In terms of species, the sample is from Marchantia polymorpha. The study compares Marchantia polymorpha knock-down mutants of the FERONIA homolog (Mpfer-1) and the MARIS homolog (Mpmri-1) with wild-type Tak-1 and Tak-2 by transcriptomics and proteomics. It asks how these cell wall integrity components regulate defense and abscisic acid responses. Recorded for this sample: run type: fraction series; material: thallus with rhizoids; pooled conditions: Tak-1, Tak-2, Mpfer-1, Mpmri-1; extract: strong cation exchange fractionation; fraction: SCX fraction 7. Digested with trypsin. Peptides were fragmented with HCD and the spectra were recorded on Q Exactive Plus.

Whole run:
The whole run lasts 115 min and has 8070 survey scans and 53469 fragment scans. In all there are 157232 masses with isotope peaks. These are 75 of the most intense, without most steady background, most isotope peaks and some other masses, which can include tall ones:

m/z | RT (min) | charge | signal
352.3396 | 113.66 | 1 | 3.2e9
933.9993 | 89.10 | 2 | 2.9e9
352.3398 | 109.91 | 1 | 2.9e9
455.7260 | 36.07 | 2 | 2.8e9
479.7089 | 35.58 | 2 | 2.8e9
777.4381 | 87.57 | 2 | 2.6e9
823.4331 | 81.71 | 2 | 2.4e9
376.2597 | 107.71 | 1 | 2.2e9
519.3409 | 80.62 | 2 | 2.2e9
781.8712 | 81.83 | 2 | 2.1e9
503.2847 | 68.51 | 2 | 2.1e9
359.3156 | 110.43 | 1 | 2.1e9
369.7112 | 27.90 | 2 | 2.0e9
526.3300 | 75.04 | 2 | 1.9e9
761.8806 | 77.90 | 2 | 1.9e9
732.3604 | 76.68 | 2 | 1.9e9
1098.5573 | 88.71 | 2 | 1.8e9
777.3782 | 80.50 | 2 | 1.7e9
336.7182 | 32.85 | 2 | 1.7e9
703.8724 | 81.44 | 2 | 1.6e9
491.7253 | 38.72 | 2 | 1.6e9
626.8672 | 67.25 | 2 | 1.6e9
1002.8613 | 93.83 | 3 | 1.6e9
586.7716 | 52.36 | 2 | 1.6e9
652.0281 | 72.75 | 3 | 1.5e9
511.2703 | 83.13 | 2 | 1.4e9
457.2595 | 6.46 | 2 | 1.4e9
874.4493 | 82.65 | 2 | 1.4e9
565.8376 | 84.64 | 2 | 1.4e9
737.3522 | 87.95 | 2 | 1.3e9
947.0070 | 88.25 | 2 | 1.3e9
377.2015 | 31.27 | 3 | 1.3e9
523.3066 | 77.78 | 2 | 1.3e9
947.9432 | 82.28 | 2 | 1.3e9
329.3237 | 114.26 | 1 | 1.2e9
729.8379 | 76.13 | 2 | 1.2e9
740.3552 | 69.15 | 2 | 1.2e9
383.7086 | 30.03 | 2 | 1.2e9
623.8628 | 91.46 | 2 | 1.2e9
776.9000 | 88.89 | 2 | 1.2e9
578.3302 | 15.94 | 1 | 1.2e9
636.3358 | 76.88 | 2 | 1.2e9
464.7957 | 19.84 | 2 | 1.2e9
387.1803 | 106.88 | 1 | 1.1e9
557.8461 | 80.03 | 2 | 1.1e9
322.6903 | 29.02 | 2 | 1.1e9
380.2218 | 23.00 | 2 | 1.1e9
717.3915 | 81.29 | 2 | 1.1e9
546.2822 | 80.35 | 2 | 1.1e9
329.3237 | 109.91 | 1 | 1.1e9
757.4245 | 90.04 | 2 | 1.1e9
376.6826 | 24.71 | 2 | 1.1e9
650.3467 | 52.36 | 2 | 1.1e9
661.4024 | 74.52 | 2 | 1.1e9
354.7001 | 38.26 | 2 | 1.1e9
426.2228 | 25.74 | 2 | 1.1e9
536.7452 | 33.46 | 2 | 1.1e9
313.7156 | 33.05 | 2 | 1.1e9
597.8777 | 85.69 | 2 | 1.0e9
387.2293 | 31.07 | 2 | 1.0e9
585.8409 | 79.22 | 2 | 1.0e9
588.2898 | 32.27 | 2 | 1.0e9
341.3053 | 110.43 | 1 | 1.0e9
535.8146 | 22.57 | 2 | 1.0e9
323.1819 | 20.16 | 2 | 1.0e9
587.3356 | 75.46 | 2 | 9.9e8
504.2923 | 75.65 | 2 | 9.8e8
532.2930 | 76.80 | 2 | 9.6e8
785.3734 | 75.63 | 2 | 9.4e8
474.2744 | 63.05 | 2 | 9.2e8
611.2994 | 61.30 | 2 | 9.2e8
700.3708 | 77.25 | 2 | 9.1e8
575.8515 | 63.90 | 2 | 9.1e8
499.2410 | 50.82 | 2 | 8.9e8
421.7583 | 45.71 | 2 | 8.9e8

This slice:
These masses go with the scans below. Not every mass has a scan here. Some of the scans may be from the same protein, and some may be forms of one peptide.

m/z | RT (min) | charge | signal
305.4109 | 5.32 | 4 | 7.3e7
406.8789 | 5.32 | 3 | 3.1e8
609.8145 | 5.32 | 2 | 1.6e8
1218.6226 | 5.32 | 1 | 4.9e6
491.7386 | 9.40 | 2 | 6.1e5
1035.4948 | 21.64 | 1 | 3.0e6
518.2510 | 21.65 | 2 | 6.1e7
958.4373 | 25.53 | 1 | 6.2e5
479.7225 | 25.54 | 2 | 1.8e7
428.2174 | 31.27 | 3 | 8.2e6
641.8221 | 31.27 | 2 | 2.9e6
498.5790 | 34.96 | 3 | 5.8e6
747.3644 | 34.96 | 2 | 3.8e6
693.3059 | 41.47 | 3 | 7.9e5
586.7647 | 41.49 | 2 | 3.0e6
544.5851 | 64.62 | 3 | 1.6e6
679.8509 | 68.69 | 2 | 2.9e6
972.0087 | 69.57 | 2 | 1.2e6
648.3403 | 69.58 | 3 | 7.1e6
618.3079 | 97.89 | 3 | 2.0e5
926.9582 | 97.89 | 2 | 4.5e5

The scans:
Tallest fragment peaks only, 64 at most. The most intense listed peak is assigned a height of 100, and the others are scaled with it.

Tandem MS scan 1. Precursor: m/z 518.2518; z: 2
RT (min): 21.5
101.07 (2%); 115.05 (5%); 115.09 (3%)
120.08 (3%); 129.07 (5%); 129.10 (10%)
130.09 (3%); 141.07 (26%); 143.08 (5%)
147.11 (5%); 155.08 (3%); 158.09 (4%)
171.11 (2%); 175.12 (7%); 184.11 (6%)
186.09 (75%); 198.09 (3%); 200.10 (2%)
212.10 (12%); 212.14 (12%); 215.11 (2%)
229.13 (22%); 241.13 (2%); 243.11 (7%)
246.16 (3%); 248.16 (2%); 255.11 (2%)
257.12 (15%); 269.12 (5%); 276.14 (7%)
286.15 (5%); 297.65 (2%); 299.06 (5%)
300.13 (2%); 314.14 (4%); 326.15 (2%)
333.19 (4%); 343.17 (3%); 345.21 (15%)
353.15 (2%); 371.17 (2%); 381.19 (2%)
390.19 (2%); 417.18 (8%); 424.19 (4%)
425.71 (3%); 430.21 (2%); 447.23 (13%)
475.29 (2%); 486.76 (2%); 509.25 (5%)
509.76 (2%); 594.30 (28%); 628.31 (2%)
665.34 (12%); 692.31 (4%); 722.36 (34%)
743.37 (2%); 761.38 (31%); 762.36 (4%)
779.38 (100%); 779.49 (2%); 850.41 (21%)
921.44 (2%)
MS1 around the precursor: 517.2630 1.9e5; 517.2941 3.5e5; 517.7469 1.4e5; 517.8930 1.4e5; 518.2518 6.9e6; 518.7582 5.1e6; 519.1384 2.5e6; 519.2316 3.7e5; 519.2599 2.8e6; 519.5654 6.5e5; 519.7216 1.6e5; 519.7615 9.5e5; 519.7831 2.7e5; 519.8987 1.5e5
Candidate: GGAAGGAFNSAR (prob. 0.99)
Assignments:
- y8, 779.38
- b3, 186.09
- y7, 722.36
- y5, 594.30
- y2-NH3, 229.13
- y9, 850.41
- b4, 257.12
- y4, 447.23
- y6, 665.34
- y1, 175.12
- internal AA, 143.08
- p-H2O++, 509.25
- b2, 115.05
- a5, 286.15
- internal GA, 129.07
- y3, 333.19
- b5, 314.14
- a3, 158.09
- b7-H2O, 424.19
- internal AA-CO, 115.09
- y2, 246.16
- y9++, 425.71
- a6, 343.17
- immonium F, 120.08
- b6, 371.17
- y8++, 390.19
- b6-H2O, 353.15
- internal GA-CO, 101.07
- internal GAA, 200.10
- y4-NH3, 430.21

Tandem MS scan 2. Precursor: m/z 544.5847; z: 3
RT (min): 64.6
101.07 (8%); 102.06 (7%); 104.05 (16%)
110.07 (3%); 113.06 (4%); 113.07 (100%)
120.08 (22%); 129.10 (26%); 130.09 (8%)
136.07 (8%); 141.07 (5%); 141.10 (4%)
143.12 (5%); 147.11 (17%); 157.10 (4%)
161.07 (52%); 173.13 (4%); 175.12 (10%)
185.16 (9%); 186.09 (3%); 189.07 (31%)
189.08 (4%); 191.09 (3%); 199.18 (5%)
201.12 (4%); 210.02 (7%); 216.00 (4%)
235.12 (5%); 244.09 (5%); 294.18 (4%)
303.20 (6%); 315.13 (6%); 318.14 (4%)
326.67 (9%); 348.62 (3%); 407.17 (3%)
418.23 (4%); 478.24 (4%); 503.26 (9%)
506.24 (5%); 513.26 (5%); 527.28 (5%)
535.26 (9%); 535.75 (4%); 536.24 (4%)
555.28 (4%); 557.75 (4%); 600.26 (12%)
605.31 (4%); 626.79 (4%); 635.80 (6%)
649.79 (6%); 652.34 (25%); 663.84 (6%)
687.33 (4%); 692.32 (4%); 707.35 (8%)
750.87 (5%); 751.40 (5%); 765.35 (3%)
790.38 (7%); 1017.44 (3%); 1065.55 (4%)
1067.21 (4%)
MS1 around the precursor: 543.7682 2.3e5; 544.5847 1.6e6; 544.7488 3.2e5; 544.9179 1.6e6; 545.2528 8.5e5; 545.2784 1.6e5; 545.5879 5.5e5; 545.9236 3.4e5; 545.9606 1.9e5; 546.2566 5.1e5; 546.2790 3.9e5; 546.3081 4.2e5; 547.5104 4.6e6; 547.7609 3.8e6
Candidate: unidentified

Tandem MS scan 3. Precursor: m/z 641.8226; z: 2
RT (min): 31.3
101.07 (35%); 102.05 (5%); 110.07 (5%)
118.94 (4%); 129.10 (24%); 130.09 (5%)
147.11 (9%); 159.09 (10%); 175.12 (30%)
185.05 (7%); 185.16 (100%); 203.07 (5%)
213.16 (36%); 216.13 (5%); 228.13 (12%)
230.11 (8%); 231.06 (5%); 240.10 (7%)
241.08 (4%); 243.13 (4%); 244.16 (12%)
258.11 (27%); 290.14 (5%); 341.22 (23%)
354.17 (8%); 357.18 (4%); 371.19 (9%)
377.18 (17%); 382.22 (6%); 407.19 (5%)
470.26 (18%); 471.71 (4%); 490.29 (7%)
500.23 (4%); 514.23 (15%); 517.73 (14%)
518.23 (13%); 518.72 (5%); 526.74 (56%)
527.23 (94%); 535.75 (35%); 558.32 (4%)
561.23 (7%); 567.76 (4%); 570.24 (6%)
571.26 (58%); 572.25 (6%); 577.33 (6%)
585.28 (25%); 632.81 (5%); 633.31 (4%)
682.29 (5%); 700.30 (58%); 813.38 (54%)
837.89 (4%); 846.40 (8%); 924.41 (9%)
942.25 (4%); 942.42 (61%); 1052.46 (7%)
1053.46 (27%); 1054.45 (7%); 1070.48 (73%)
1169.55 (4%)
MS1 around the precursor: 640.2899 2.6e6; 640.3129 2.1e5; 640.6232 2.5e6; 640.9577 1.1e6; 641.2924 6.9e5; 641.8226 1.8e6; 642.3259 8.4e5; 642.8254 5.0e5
Candidate: LVQELEGHSDR (prob. 0.99)
Assignments:
- a2, 185.16
- y9-NH3++, 527.23
- y9, 1070.48
- y8, 942.42
- y6, 700.30
- y5, 571.26
- y9-H2O++, 526.74
- y7, 813.38
- b2, 213.16
- immonium Q, 101.07
- y9++, 535.75
- y1, 175.12
- internal QE, 258.11
- y9-NH3, 1053.46
- y10++, 585.28
- b3, 341.22
- b4, 470.26
- y3, 377.18
- y4, 514.23
- internal VQ, 228.13
- y8-H2O, 924.41
- internal QEL, 371.19
- internal QE-CO, 230.11
- internal SD-H2O, 185.05
- internal QE-H2O, 240.10
- internal SD, 203.07
- y7++, 407.19
- immonium H, 110.07
- p-H2O++, 632.81
- y2, 290.14
- immonium E, 102.05
- y6-H2O, 682.29
- p-NH3++, 633.31
- internal EL, 243.13
- internal VQE, 357.18
- y10, 1169.55
- y8++, 471.71

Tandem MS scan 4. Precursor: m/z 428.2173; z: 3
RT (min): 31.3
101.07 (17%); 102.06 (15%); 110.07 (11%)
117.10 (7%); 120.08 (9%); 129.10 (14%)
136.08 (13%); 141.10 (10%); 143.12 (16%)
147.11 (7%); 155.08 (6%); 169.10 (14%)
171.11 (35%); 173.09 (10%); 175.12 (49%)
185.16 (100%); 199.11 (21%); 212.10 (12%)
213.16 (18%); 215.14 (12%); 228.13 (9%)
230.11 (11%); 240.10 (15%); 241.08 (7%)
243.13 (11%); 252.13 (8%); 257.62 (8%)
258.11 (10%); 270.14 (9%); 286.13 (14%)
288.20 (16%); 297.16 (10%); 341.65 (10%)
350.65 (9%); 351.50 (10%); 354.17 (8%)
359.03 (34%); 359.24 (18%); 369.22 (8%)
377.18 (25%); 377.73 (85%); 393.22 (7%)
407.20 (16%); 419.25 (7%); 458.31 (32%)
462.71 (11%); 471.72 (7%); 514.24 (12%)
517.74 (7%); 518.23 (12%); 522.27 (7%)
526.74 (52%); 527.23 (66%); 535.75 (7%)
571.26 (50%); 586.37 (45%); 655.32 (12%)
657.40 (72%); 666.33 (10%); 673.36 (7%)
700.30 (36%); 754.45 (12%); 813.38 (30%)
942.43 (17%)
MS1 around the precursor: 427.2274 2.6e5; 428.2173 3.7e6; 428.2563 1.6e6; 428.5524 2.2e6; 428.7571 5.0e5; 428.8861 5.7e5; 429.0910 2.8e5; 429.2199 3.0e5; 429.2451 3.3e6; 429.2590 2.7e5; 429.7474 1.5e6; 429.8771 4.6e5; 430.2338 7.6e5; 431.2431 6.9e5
The same neutral mass as scan 3, in a different charge state and at about the same time. Shared peaks include that scan's y4, y5, y6, y7, y7++, y8, y8++ and y9++.
Candidate: LVQELEGHSDR (prob. 0.99)
Assignments:
- a2, 185.16
- y9-NH3++, 527.23
- y9-H2O++, 526.74
- y5, 571.26
- y1, 175.12
- y6, 700.30
- y7, 813.38
- y3, 377.18
- b2, 213.16
- immonium Q, 101.07
- y8, 942.43
- y7++, 407.20
- internal QE-H2O, 240.10
- immonium E, 102.06
- y5++, 286.13
- internal EL-CO, 215.14
- y4, 514.24
- y8-H2O++, 462.71
- internal QE-CO, 230.11
- internal EL, 243.13
- immonium H, 110.07
- internal QE, 258.11
- y6-H2O++, 341.65
- internal VQ, 228.13
- y6++, 350.65
- y4++, 257.62
- y9++, 535.75
- y8++, 471.72
Likely co-fragmented peptide: TPAQVALR, 2+, precursor 428.26. Ions: b2 199.11, b3 270.14, y2 288.20, y3 359.24, y4 458.31, y5 586.37, y6 657.40, y7 754.45

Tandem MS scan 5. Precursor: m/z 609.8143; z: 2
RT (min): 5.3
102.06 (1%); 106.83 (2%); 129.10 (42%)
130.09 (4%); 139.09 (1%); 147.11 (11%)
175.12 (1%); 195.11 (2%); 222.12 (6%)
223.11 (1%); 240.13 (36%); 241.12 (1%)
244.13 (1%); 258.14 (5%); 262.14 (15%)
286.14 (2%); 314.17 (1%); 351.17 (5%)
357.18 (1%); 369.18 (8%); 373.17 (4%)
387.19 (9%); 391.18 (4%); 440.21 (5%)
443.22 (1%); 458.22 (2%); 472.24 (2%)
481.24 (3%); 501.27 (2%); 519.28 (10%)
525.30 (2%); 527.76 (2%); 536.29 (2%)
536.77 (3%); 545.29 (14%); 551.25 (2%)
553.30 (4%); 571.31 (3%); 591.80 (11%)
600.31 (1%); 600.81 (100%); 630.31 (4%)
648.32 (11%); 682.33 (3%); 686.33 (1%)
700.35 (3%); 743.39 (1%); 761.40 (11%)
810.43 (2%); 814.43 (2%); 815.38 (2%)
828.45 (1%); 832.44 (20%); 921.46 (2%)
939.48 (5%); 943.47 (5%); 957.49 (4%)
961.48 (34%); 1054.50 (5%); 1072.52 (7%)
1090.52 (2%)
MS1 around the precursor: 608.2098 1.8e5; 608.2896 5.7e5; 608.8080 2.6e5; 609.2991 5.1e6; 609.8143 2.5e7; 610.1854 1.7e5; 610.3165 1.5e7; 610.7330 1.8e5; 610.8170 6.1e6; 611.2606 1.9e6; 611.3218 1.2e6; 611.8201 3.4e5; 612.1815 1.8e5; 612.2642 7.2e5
Candidate: EKEALEKEDK (prob. 0.99)
Assignments:
- p-H2O++, 600.81
- y1-H2O, 129.10
- b2-H2O, 240.13
- y8, 961.48
- y7, 832.44
- y2, 262.14
- y9++, 545.29
- y6, 761.40
- y5, 648.32
- y1, 147.11
- y4, 519.28
- b3, 387.19
- b3-H2O, 369.18
- b9, 1072.52
- b2, 258.14
- y8-H2O, 943.47
- b8-H2O, 939.48
- b9-H2O, 1054.50
- b4-H2O, 440.21
- y3, 391.18
- y1-NH3, 130.09
- y3-H2O, 373.17
- y5-H2O, 630.31
- b8, 957.49
- b5-H2O, 553.30
- b9++, 536.77
- b6, 700.35
- b5, 571.31
- b6-H2O, 682.33
- y8++, 481.24
- y8-H2O++, 472.24
- b4, 458.22
- y4-H2O, 501.27
- b9-H2O++, 527.76
- y9-H2O++, 536.29
- y7-H2O, 814.43
- b7-H2O, 810.43
- b7, 828.45
- a1, 102.06
- internal EAL, 314.17
- internal EALE, 443.22
- y6-H2O, 743.39
- y2-H2O, 244.13
- b2-NH3, 241.12

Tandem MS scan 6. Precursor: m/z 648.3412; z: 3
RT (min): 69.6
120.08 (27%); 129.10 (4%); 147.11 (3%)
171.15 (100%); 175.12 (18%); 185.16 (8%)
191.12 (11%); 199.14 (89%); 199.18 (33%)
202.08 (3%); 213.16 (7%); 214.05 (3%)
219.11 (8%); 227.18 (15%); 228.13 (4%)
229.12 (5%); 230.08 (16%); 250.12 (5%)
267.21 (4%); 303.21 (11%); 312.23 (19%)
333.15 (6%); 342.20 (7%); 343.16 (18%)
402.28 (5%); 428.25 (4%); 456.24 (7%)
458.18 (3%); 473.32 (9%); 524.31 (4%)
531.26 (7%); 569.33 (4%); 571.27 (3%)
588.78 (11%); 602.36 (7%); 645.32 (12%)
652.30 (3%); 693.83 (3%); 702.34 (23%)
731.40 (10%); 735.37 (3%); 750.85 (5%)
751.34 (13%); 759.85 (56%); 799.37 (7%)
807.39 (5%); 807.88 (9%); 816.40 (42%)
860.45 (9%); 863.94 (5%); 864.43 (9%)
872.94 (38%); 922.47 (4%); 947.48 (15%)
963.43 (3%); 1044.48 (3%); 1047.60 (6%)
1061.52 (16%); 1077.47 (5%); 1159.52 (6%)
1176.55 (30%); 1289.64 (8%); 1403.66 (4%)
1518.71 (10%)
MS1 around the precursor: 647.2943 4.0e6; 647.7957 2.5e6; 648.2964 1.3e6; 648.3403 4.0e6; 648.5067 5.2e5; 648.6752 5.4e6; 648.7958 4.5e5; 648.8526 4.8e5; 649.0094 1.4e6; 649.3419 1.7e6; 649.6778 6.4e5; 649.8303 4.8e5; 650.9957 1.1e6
Candidate: VVIIDNLDNSEEEAVKR (prob. 0.99)
Assignments:
- a2, 171.15
- b2, 199.14
- y13++, 759.85
- y14++, 816.40
- y15++, 872.94
- internal II-CO, 199.18
- y10, 1176.55
- y12++, 702.34
- b3, 312.23
- internal IDN, 343.16
- y1, 175.12
- y9, 1061.52
- internal DN, 230.08
- y8, 947.48
- internal II, 227.18
- y13-NH3++, 751.34
- y11++, 645.32
- y10++, 588.78
- y2, 303.21
- y6, 731.40
- y13, 1518.71
- y7, 860.45
- y15-NH3++, 864.43
- y4, 473.32
- y14-NH3++, 807.88
- internal VI-CO, 185.16
- y11, 1289.64
- internal IIDN, 456.24
- y5, 602.36
- internal IID, 342.20
- internal VI, 213.16
- y9++, 531.26
- y10-NH3, 1159.52
- y3, 402.28
- y14-H2O++, 807.39
- y13-H2O++, 750.85
- y15-H2O++, 863.94
- internal ID, 229.12
- internal NL, 228.13
- y16++, 922.47
- internal EAVK, 428.25
- y12-NH3++, 693.83
- internal DNLD, 458.18
- internal NS, 202.08

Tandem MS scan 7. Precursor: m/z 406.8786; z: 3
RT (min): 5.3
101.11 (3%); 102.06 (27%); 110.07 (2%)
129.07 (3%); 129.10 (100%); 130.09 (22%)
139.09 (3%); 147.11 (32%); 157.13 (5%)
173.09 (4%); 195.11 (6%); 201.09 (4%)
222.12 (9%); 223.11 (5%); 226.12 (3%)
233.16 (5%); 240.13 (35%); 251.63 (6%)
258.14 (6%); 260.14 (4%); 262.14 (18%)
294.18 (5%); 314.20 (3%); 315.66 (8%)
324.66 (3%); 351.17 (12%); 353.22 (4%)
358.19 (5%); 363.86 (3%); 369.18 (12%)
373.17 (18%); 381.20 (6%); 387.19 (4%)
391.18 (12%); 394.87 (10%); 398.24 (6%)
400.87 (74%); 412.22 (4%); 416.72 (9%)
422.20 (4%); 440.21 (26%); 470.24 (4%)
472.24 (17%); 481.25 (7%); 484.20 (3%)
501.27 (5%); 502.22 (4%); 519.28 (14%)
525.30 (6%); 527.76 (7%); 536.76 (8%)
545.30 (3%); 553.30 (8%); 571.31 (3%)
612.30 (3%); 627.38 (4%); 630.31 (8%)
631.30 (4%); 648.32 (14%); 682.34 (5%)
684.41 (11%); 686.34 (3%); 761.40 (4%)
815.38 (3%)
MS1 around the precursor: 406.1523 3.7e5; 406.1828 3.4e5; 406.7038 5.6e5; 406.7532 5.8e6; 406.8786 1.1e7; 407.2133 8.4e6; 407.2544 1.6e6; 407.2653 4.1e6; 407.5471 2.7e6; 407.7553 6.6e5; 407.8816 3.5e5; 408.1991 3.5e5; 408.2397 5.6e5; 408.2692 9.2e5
Same neutral mass as scan 5, at another charge and at about the same time. Shared peaks include that scan's y1, y2, y3, y4, y5, y6, y8++ and y9++.
Candidate: EKEALEKEDK (prob. 0.99)
Assignments:
- y1-H2O, 129.10
- p-H2O+++, 400.87
- b2-H2O, 240.13
- y1, 147.11
- a1, 102.06
- b4-H2O, 440.21
- y1-NH3, 130.09
- y2, 262.14
- y3-H2O, 373.17
- y8-H2O++, 472.24
- y4, 519.28
- y5, 648.32
- b3-H2O, 369.18
- y3, 391.18
- y7++, 416.72
- y5-H2O, 630.31
- b5-H2O, 553.30
- y5-H2O++, 315.66
- b9++, 536.76
- y8++, 481.25
- b9-H2O++, 527.76
- y4-NH3++, 251.63
- b2, 258.14
- y6++, 381.20
- b6-H2O, 682.34
- y4-H2O, 501.27
- y6, 761.40
- b3, 387.19
- internal EA-CO, 173.09
- y4++, 260.14
- internal EA, 201.09
- b8-H2O++, 470.24
- internal EKED, 502.22
- y9++, 545.30
- y9+++, 363.86
- y5++, 324.66
- b5, 571.31
- immonium K, 101.11

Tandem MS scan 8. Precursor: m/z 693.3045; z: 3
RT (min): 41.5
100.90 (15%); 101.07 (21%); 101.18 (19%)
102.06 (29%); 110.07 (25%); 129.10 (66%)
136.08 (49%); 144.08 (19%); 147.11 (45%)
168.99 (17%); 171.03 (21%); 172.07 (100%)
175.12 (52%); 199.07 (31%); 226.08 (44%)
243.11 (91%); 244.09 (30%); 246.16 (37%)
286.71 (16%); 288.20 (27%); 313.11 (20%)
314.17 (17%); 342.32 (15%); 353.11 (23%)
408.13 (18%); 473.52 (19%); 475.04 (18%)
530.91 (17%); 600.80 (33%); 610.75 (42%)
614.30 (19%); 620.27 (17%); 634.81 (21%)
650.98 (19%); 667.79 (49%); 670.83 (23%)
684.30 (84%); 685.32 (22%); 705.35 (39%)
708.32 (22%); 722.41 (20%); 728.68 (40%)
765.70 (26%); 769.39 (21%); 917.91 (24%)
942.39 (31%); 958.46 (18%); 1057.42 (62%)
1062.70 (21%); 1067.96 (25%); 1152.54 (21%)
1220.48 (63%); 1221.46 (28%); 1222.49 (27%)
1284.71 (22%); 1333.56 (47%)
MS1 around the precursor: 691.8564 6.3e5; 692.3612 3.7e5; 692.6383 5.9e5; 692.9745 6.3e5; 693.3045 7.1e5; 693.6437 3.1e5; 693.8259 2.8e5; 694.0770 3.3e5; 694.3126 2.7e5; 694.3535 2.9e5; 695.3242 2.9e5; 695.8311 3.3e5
Candidate: none found

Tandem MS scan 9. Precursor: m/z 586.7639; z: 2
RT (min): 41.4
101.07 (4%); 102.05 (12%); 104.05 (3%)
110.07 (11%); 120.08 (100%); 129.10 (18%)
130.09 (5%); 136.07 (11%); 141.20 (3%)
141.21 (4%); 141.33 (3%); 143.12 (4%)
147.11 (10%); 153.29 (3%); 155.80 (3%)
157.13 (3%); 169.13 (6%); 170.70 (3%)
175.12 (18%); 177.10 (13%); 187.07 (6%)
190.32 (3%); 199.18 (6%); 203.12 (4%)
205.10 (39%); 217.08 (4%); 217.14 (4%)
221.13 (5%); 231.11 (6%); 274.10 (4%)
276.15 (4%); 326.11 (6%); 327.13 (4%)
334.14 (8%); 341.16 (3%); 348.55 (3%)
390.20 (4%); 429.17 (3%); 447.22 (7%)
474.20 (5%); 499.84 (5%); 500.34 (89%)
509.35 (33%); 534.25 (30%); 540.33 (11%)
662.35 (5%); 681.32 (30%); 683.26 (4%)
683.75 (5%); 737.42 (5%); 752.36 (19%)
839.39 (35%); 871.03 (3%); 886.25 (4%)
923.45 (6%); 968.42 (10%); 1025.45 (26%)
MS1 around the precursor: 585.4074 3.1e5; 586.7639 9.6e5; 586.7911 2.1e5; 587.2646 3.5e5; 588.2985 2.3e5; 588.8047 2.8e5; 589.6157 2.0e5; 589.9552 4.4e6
Candidate: FGESAFSGNEK (prob. 0.99)
Assignments:
- immonium F, 120.08
- b2, 205.10
- y8, 839.39
- y5, 534.25
- y6, 681.32
- y10, 1025.45
- y7, 752.36
- y1-H2O, 129.10
- a2, 177.10
- immonium E, 102.05
- y9, 968.42
- y1, 147.11
- b3, 334.14
- y4, 447.22
- internal GE, 187.07
- b5-H2O, 474.20
- y1-NH3, 130.09
- internal ES, 217.08
- internal GES, 274.10
- y3, 390.20
- y2, 276.15
- y6++, 341.16

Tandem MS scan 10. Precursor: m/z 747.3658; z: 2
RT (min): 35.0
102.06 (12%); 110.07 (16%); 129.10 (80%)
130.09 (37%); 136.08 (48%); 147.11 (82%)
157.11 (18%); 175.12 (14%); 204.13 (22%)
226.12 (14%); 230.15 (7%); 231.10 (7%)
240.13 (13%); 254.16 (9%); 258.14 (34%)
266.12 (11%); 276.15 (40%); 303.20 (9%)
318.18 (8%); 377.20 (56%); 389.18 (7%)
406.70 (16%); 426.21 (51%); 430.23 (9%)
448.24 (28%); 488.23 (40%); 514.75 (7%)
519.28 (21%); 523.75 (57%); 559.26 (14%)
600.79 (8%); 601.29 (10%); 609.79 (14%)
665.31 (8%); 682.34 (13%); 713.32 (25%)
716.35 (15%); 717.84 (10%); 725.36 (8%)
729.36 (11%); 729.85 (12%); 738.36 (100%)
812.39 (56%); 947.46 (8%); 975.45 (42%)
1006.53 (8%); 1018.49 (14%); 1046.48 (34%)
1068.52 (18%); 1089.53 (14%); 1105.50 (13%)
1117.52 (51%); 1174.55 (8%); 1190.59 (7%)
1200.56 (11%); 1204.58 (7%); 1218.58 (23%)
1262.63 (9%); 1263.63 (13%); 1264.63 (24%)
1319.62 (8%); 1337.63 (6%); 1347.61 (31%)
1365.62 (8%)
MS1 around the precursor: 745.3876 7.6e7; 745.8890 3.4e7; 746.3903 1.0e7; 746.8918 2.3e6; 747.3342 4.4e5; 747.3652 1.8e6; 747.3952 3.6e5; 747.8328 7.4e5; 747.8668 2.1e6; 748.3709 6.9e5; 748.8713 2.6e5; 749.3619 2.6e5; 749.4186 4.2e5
Candidate: RPGDASEVYAATEK (prob. 0.99)
Assignments:
- p-H2O++, 738.36
- y1, 147.11
- y1-H2O, 129.10
- b10++, 523.75
- y3, 377.20
- b8, 812.39
- b11, 1117.52
- b4, 426.21
- immonium Y, 136.08
- b9, 975.45
- y2, 276.15
- b9++, 488.23
- y1-NH3, 130.09
- y2-H2O, 258.14
- b10, 1046.48
- b13, 1347.61
- y4, 448.24
- b7, 713.32
- b12, 1218.58
- y5, 519.28
- y10, 1068.52
- b8++, 406.70
- b11++, 559.26
- a11, 1089.53
- a10, 1018.49
- b12++, 609.79
- y6, 682.34
- immonium E, 102.06
- b12-H2O, 1200.56
- b12-H2O++ 13C, 601.29
- b2, 254.16
- y4-H2O, 430.23
- b12-H2O++, 600.79
- a13, 1319.62
- a9, 947.46
- y6-NH3, 665.31
- b10-H2O++, 514.75
- internal TE, 231.10
- y13, 1337.63

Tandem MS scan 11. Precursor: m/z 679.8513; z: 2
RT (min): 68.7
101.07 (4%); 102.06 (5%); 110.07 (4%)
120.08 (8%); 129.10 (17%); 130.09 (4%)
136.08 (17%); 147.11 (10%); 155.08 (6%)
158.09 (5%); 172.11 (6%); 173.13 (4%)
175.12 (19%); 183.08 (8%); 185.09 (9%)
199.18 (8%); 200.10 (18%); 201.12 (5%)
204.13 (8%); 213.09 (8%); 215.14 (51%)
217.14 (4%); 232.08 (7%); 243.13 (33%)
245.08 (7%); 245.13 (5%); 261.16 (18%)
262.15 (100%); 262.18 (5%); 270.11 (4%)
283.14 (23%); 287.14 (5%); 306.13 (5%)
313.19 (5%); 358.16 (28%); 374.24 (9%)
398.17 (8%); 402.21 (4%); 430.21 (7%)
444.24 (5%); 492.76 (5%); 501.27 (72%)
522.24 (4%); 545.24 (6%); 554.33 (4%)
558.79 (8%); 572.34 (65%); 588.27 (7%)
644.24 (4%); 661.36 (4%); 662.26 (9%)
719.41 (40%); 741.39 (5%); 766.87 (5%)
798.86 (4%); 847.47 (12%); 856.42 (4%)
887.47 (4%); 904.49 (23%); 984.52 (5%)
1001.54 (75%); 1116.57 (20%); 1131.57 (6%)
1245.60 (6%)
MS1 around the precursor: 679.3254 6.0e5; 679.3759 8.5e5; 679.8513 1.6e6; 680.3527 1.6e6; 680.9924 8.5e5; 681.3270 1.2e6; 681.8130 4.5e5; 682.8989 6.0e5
Candidate: IEDPGQFPTLGGK (prob. 0.99)
Assignments:
- y10, 1001.54
- y10++, 501.27
- y6, 572.34
- a2, 215.14
- y7, 719.41
- b2, 243.13
- b3, 358.16
- internal PGQ, 283.14
- y9, 904.49
- y11, 1116.57
- y3, 261.16
- y1-H2O, 129.10
- y8, 847.47
- y1, 147.11
- internal DP-CO, 185.09
- y4, 374.24
- immonium F, 120.08
- internal DPGQ, 398.17
- y2, 204.13
- y11++, 558.79
- internal DP, 213.09
- internal ED, 245.08
- internal PGQF, 430.21
- internal PG, 155.08
- y12, 1245.60
- immonium E, 102.06
- y10-NH3++, 492.76
- internal FP, 245.13
- y10-NH3, 984.52
- internal DPG, 270.11
- immonium Q, 101.07
- y9-NH3, 887.47
- y1-NH3, 130.09
- y6-H2O, 554.33

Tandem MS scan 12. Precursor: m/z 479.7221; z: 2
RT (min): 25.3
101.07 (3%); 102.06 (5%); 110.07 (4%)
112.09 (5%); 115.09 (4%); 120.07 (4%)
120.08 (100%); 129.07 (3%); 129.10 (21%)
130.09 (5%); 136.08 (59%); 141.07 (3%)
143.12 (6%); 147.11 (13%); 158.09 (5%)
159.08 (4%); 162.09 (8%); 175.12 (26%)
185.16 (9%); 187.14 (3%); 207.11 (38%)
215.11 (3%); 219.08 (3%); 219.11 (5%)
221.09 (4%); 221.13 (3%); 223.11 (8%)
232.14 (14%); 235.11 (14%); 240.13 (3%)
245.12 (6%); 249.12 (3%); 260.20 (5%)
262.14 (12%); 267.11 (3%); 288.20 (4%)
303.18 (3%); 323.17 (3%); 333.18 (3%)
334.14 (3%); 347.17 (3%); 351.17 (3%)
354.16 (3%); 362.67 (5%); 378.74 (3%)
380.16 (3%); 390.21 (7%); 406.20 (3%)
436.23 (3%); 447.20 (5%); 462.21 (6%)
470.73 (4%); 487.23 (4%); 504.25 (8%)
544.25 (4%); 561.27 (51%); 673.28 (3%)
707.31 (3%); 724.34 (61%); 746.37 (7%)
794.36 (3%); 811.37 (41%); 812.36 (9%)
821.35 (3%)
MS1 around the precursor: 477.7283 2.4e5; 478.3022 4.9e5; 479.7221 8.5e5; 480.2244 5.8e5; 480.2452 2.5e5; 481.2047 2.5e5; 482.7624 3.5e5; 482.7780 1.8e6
Candidate: FSYGNSGAR (prob. 0.95)
Assignments:
- immonium F, 120.08
- y7, 724.34
- immonium Y, 136.08
- y6, 561.27
- y8, 811.37
- a2, 207.11
- y1, 175.12
- b2, 235.11
- y5, 504.25
- y4, 390.21
- y1-NH3, 158.09
- immonium R-NH3, 112.09
- y7++, 362.67
- y5-NH3, 487.23
- internal YG, 221.09
- y6-NH3, 544.25
- internal GA-CO, 101.07
- y3, 303.18
- y7-NH3++, 354.16
- internal GA, 129.07
- y7-NH3, 707.31
- b3-H2O, 380.16

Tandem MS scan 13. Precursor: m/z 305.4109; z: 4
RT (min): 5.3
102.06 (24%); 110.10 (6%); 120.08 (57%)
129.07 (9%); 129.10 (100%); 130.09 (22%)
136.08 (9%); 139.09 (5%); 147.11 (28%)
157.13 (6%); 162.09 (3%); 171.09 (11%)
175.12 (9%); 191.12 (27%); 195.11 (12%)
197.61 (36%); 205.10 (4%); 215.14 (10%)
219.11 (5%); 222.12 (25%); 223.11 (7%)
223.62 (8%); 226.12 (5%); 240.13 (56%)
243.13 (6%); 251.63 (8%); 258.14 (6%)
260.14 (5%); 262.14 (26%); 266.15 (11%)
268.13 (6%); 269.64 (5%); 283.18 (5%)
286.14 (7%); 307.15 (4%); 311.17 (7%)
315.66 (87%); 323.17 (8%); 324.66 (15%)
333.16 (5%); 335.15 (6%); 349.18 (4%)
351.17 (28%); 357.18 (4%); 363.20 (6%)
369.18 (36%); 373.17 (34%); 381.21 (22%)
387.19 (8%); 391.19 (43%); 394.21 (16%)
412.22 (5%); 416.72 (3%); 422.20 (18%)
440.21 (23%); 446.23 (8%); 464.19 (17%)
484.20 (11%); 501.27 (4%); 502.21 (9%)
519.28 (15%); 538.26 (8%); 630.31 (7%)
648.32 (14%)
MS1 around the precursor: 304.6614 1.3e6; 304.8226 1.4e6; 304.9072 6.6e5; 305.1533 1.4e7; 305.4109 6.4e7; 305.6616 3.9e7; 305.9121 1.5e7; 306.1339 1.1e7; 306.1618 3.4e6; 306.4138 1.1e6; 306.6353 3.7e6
The same neutral mass as scan 5, in a different charge state and at about the same time. Recurring here: that scan's b2, b3, y1, y2, y4 and y5.
Candidate: EKEALEKEDK (prob. 0.99)
Assignments:
- y1-H2O, 129.10
- y5-H2O++, 315.66
- b2-H2O, 240.13
- b3-H2O, 369.18
- y3-H2O, 373.17
- y1, 147.11
- y2, 262.14
- a1, 102.06
- b4-H2O, 440.21
- y1-NH3, 130.09
- y6++, 381.21
- y5++, 324.66
- y4, 519.28
- y5, 648.32
- internal LE-CO, 215.14
- b3, 387.19
- y4-NH3++, 251.63
- y5-H2O, 630.31
- b2, 258.14
- internal LE, 243.13
- y4++, 260.14
- y4-H2O, 501.27
- y7++, 416.72

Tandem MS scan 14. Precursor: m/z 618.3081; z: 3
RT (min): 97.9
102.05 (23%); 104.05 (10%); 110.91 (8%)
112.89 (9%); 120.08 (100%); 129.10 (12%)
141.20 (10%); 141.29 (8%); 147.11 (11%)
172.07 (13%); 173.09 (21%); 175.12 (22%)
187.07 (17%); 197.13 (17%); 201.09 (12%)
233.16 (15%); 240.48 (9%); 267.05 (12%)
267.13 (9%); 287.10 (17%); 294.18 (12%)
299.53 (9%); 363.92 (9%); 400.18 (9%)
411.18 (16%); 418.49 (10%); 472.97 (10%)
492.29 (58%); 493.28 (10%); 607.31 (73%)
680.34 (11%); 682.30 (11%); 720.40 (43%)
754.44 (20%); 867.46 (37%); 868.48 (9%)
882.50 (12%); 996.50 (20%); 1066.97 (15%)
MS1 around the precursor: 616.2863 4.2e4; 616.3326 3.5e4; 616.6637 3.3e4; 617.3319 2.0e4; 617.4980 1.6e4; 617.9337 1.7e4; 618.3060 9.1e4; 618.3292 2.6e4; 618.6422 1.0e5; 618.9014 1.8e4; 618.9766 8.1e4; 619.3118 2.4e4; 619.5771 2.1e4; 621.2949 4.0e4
Candidate: NGDIN[Deamidated]GITAEFIDGFLR (prob. 0.90)
Assignments:
- immonium F, 120.08
- y5, 607.31
- y4, 492.29
- y6, 720.40
- y7, 867.46
- immonium E, 102.05
- y1, 175.12
- internal TA, 173.09
- y8, 996.50
- b3, 287.10
- b2, 172.07
- internal AE, 201.09
- b4, 400.18

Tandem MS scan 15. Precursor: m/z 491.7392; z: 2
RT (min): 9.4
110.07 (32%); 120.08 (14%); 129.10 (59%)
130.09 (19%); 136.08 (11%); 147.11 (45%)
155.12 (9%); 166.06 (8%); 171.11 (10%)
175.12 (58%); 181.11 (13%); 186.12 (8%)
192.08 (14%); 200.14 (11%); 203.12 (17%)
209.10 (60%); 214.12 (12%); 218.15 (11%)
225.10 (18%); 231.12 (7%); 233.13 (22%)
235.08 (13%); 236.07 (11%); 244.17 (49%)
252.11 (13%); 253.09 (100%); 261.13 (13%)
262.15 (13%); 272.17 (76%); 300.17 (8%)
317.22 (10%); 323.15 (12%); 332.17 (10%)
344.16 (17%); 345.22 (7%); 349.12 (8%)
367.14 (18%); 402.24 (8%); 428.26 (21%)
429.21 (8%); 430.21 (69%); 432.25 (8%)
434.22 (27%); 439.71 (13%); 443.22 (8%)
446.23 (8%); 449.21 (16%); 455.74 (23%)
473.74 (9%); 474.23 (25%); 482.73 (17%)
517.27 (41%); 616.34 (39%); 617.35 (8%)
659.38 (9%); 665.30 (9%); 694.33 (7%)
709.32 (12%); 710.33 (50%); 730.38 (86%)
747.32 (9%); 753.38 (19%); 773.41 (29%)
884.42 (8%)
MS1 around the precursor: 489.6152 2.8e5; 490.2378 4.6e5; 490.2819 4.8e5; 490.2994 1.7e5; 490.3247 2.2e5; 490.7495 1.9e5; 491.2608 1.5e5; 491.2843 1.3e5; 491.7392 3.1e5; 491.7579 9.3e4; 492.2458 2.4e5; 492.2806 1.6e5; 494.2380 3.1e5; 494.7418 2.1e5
Candidate: DHNVAEAAR (prob. 0.99)
Assignments:
- b2, 253.09
- y7, 730.38
- y1, 175.12
- y5, 517.27
- y6, 616.34
- immonium H, 110.07
- y8++, 434.22
- b3, 367.14
- a2, 225.10
- p-H2O++, 482.73
- b2-H2O, 235.08
- y3-NH3, 300.17
- y4-NH3, 429.21
- y4, 446.23
- b3-H2O, 349.12

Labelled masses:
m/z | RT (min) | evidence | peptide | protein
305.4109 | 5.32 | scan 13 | EKEALEKEDK | Hyaluronan/mRNA-binding protein domain-containing protein (A0AAF6B6A8)
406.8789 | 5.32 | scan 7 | EKEALEKEDK | Hyaluronan/mRNA-binding protein domain-containing protein (A0AAF6B6A8)
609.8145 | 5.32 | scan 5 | EKEALEKEDK | Hyaluronan/mRNA-binding protein domain-containing protein (A0AAF6B6A8)
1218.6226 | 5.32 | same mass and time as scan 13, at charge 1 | EKEALEKEDK | Hyaluronan/mRNA-binding protein domain-containing protein (A0AAF6B6A8)
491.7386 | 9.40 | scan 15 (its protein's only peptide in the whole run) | DHNVAEAAR | WRKY domain-containing protein (A0A176WIF8) (rests on one peptide)
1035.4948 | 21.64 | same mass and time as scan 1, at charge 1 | GGAAGGAFNSAR | Hyaluronan/mRNA-binding protein domain-containing protein (A0AAF6B6A8)
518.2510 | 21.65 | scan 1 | GGAAGGAFNSAR | Hyaluronan/mRNA-binding protein domain-containing protein (A0AAF6B6A8)
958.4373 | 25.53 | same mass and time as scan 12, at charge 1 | FSYGNSGAR | Hyaluronan/mRNA-binding protein domain-containing protein (A0AAF6B6A8)
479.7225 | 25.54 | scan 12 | FSYGNSGAR | Hyaluronan/mRNA-binding protein domain-containing protein (A0AAF6B6A8)
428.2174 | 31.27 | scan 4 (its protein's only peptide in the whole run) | LVQELEGHSDR | Probable cytosolic iron-sulfur protein assembly protein CIAO1 homolog (A0AAF6ARW9) (rests on one peptide)
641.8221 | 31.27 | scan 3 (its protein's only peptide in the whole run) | LVQELEGHSDR | Probable cytosolic iron-sulfur protein assembly protein CIAO1 homolog (A0AAF6ARW9) (rests on one peptide)
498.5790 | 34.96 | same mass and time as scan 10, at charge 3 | RPGDASEVYAATEK | UDP-glucose 4-epimerase (A0A176WQX0)
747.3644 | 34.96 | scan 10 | RPGDASEVYAATEK | UDP-glucose 4-epimerase (A0A176WQX0)
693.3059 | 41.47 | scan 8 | unknown | -
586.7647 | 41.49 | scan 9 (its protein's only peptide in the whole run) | FGESAFSGNEK | Protein kinase domain-containing protein (A0A176WD77) (rests on one peptide)
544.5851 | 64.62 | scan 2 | unknown | -
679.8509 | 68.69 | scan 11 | IEDPGQFPTLGGK | Hyaluronan/mRNA-binding protein domain-containing protein (A0AAF6B6A8)
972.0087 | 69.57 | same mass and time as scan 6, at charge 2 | VVIIDNLDNSEEEAVKR | UDP-glucose 4-epimerase (A0A176WQX0)
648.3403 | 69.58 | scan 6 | VVIIDNLDNSEEEAVKR | UDP-glucose 4-epimerase (A0A176WQX0)
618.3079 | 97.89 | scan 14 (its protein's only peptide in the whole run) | NGDIN[Deamidated]GITAEFIDGFLR | SHSP domain-containing protein (A0A176W4U3) (rests on one peptide)
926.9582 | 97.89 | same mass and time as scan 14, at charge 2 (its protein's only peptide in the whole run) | NGDIN[Deamidated]GITAEFIDGFLR | SHSP domain-containing protein (A0A176W4U3) (rests on one peptide)

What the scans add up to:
- Scans 1, 5, 7, 11, 12 and 13: 4 peptides of Hyaluronan/mRNA-binding protein domain-containing protein (Mp_4g04410, A0AAF6B6A8). These scans cover residues 334-343, 362-370, 389-400 and 407-419 of its 419 residues.
- Scans 6 and 10: 2 peptides of UDP-glucose 4-epimerase (AXG93_1864s1280, A0A176WQX0). These scans cover residues 43-59 and 370-383 of its 463 residues.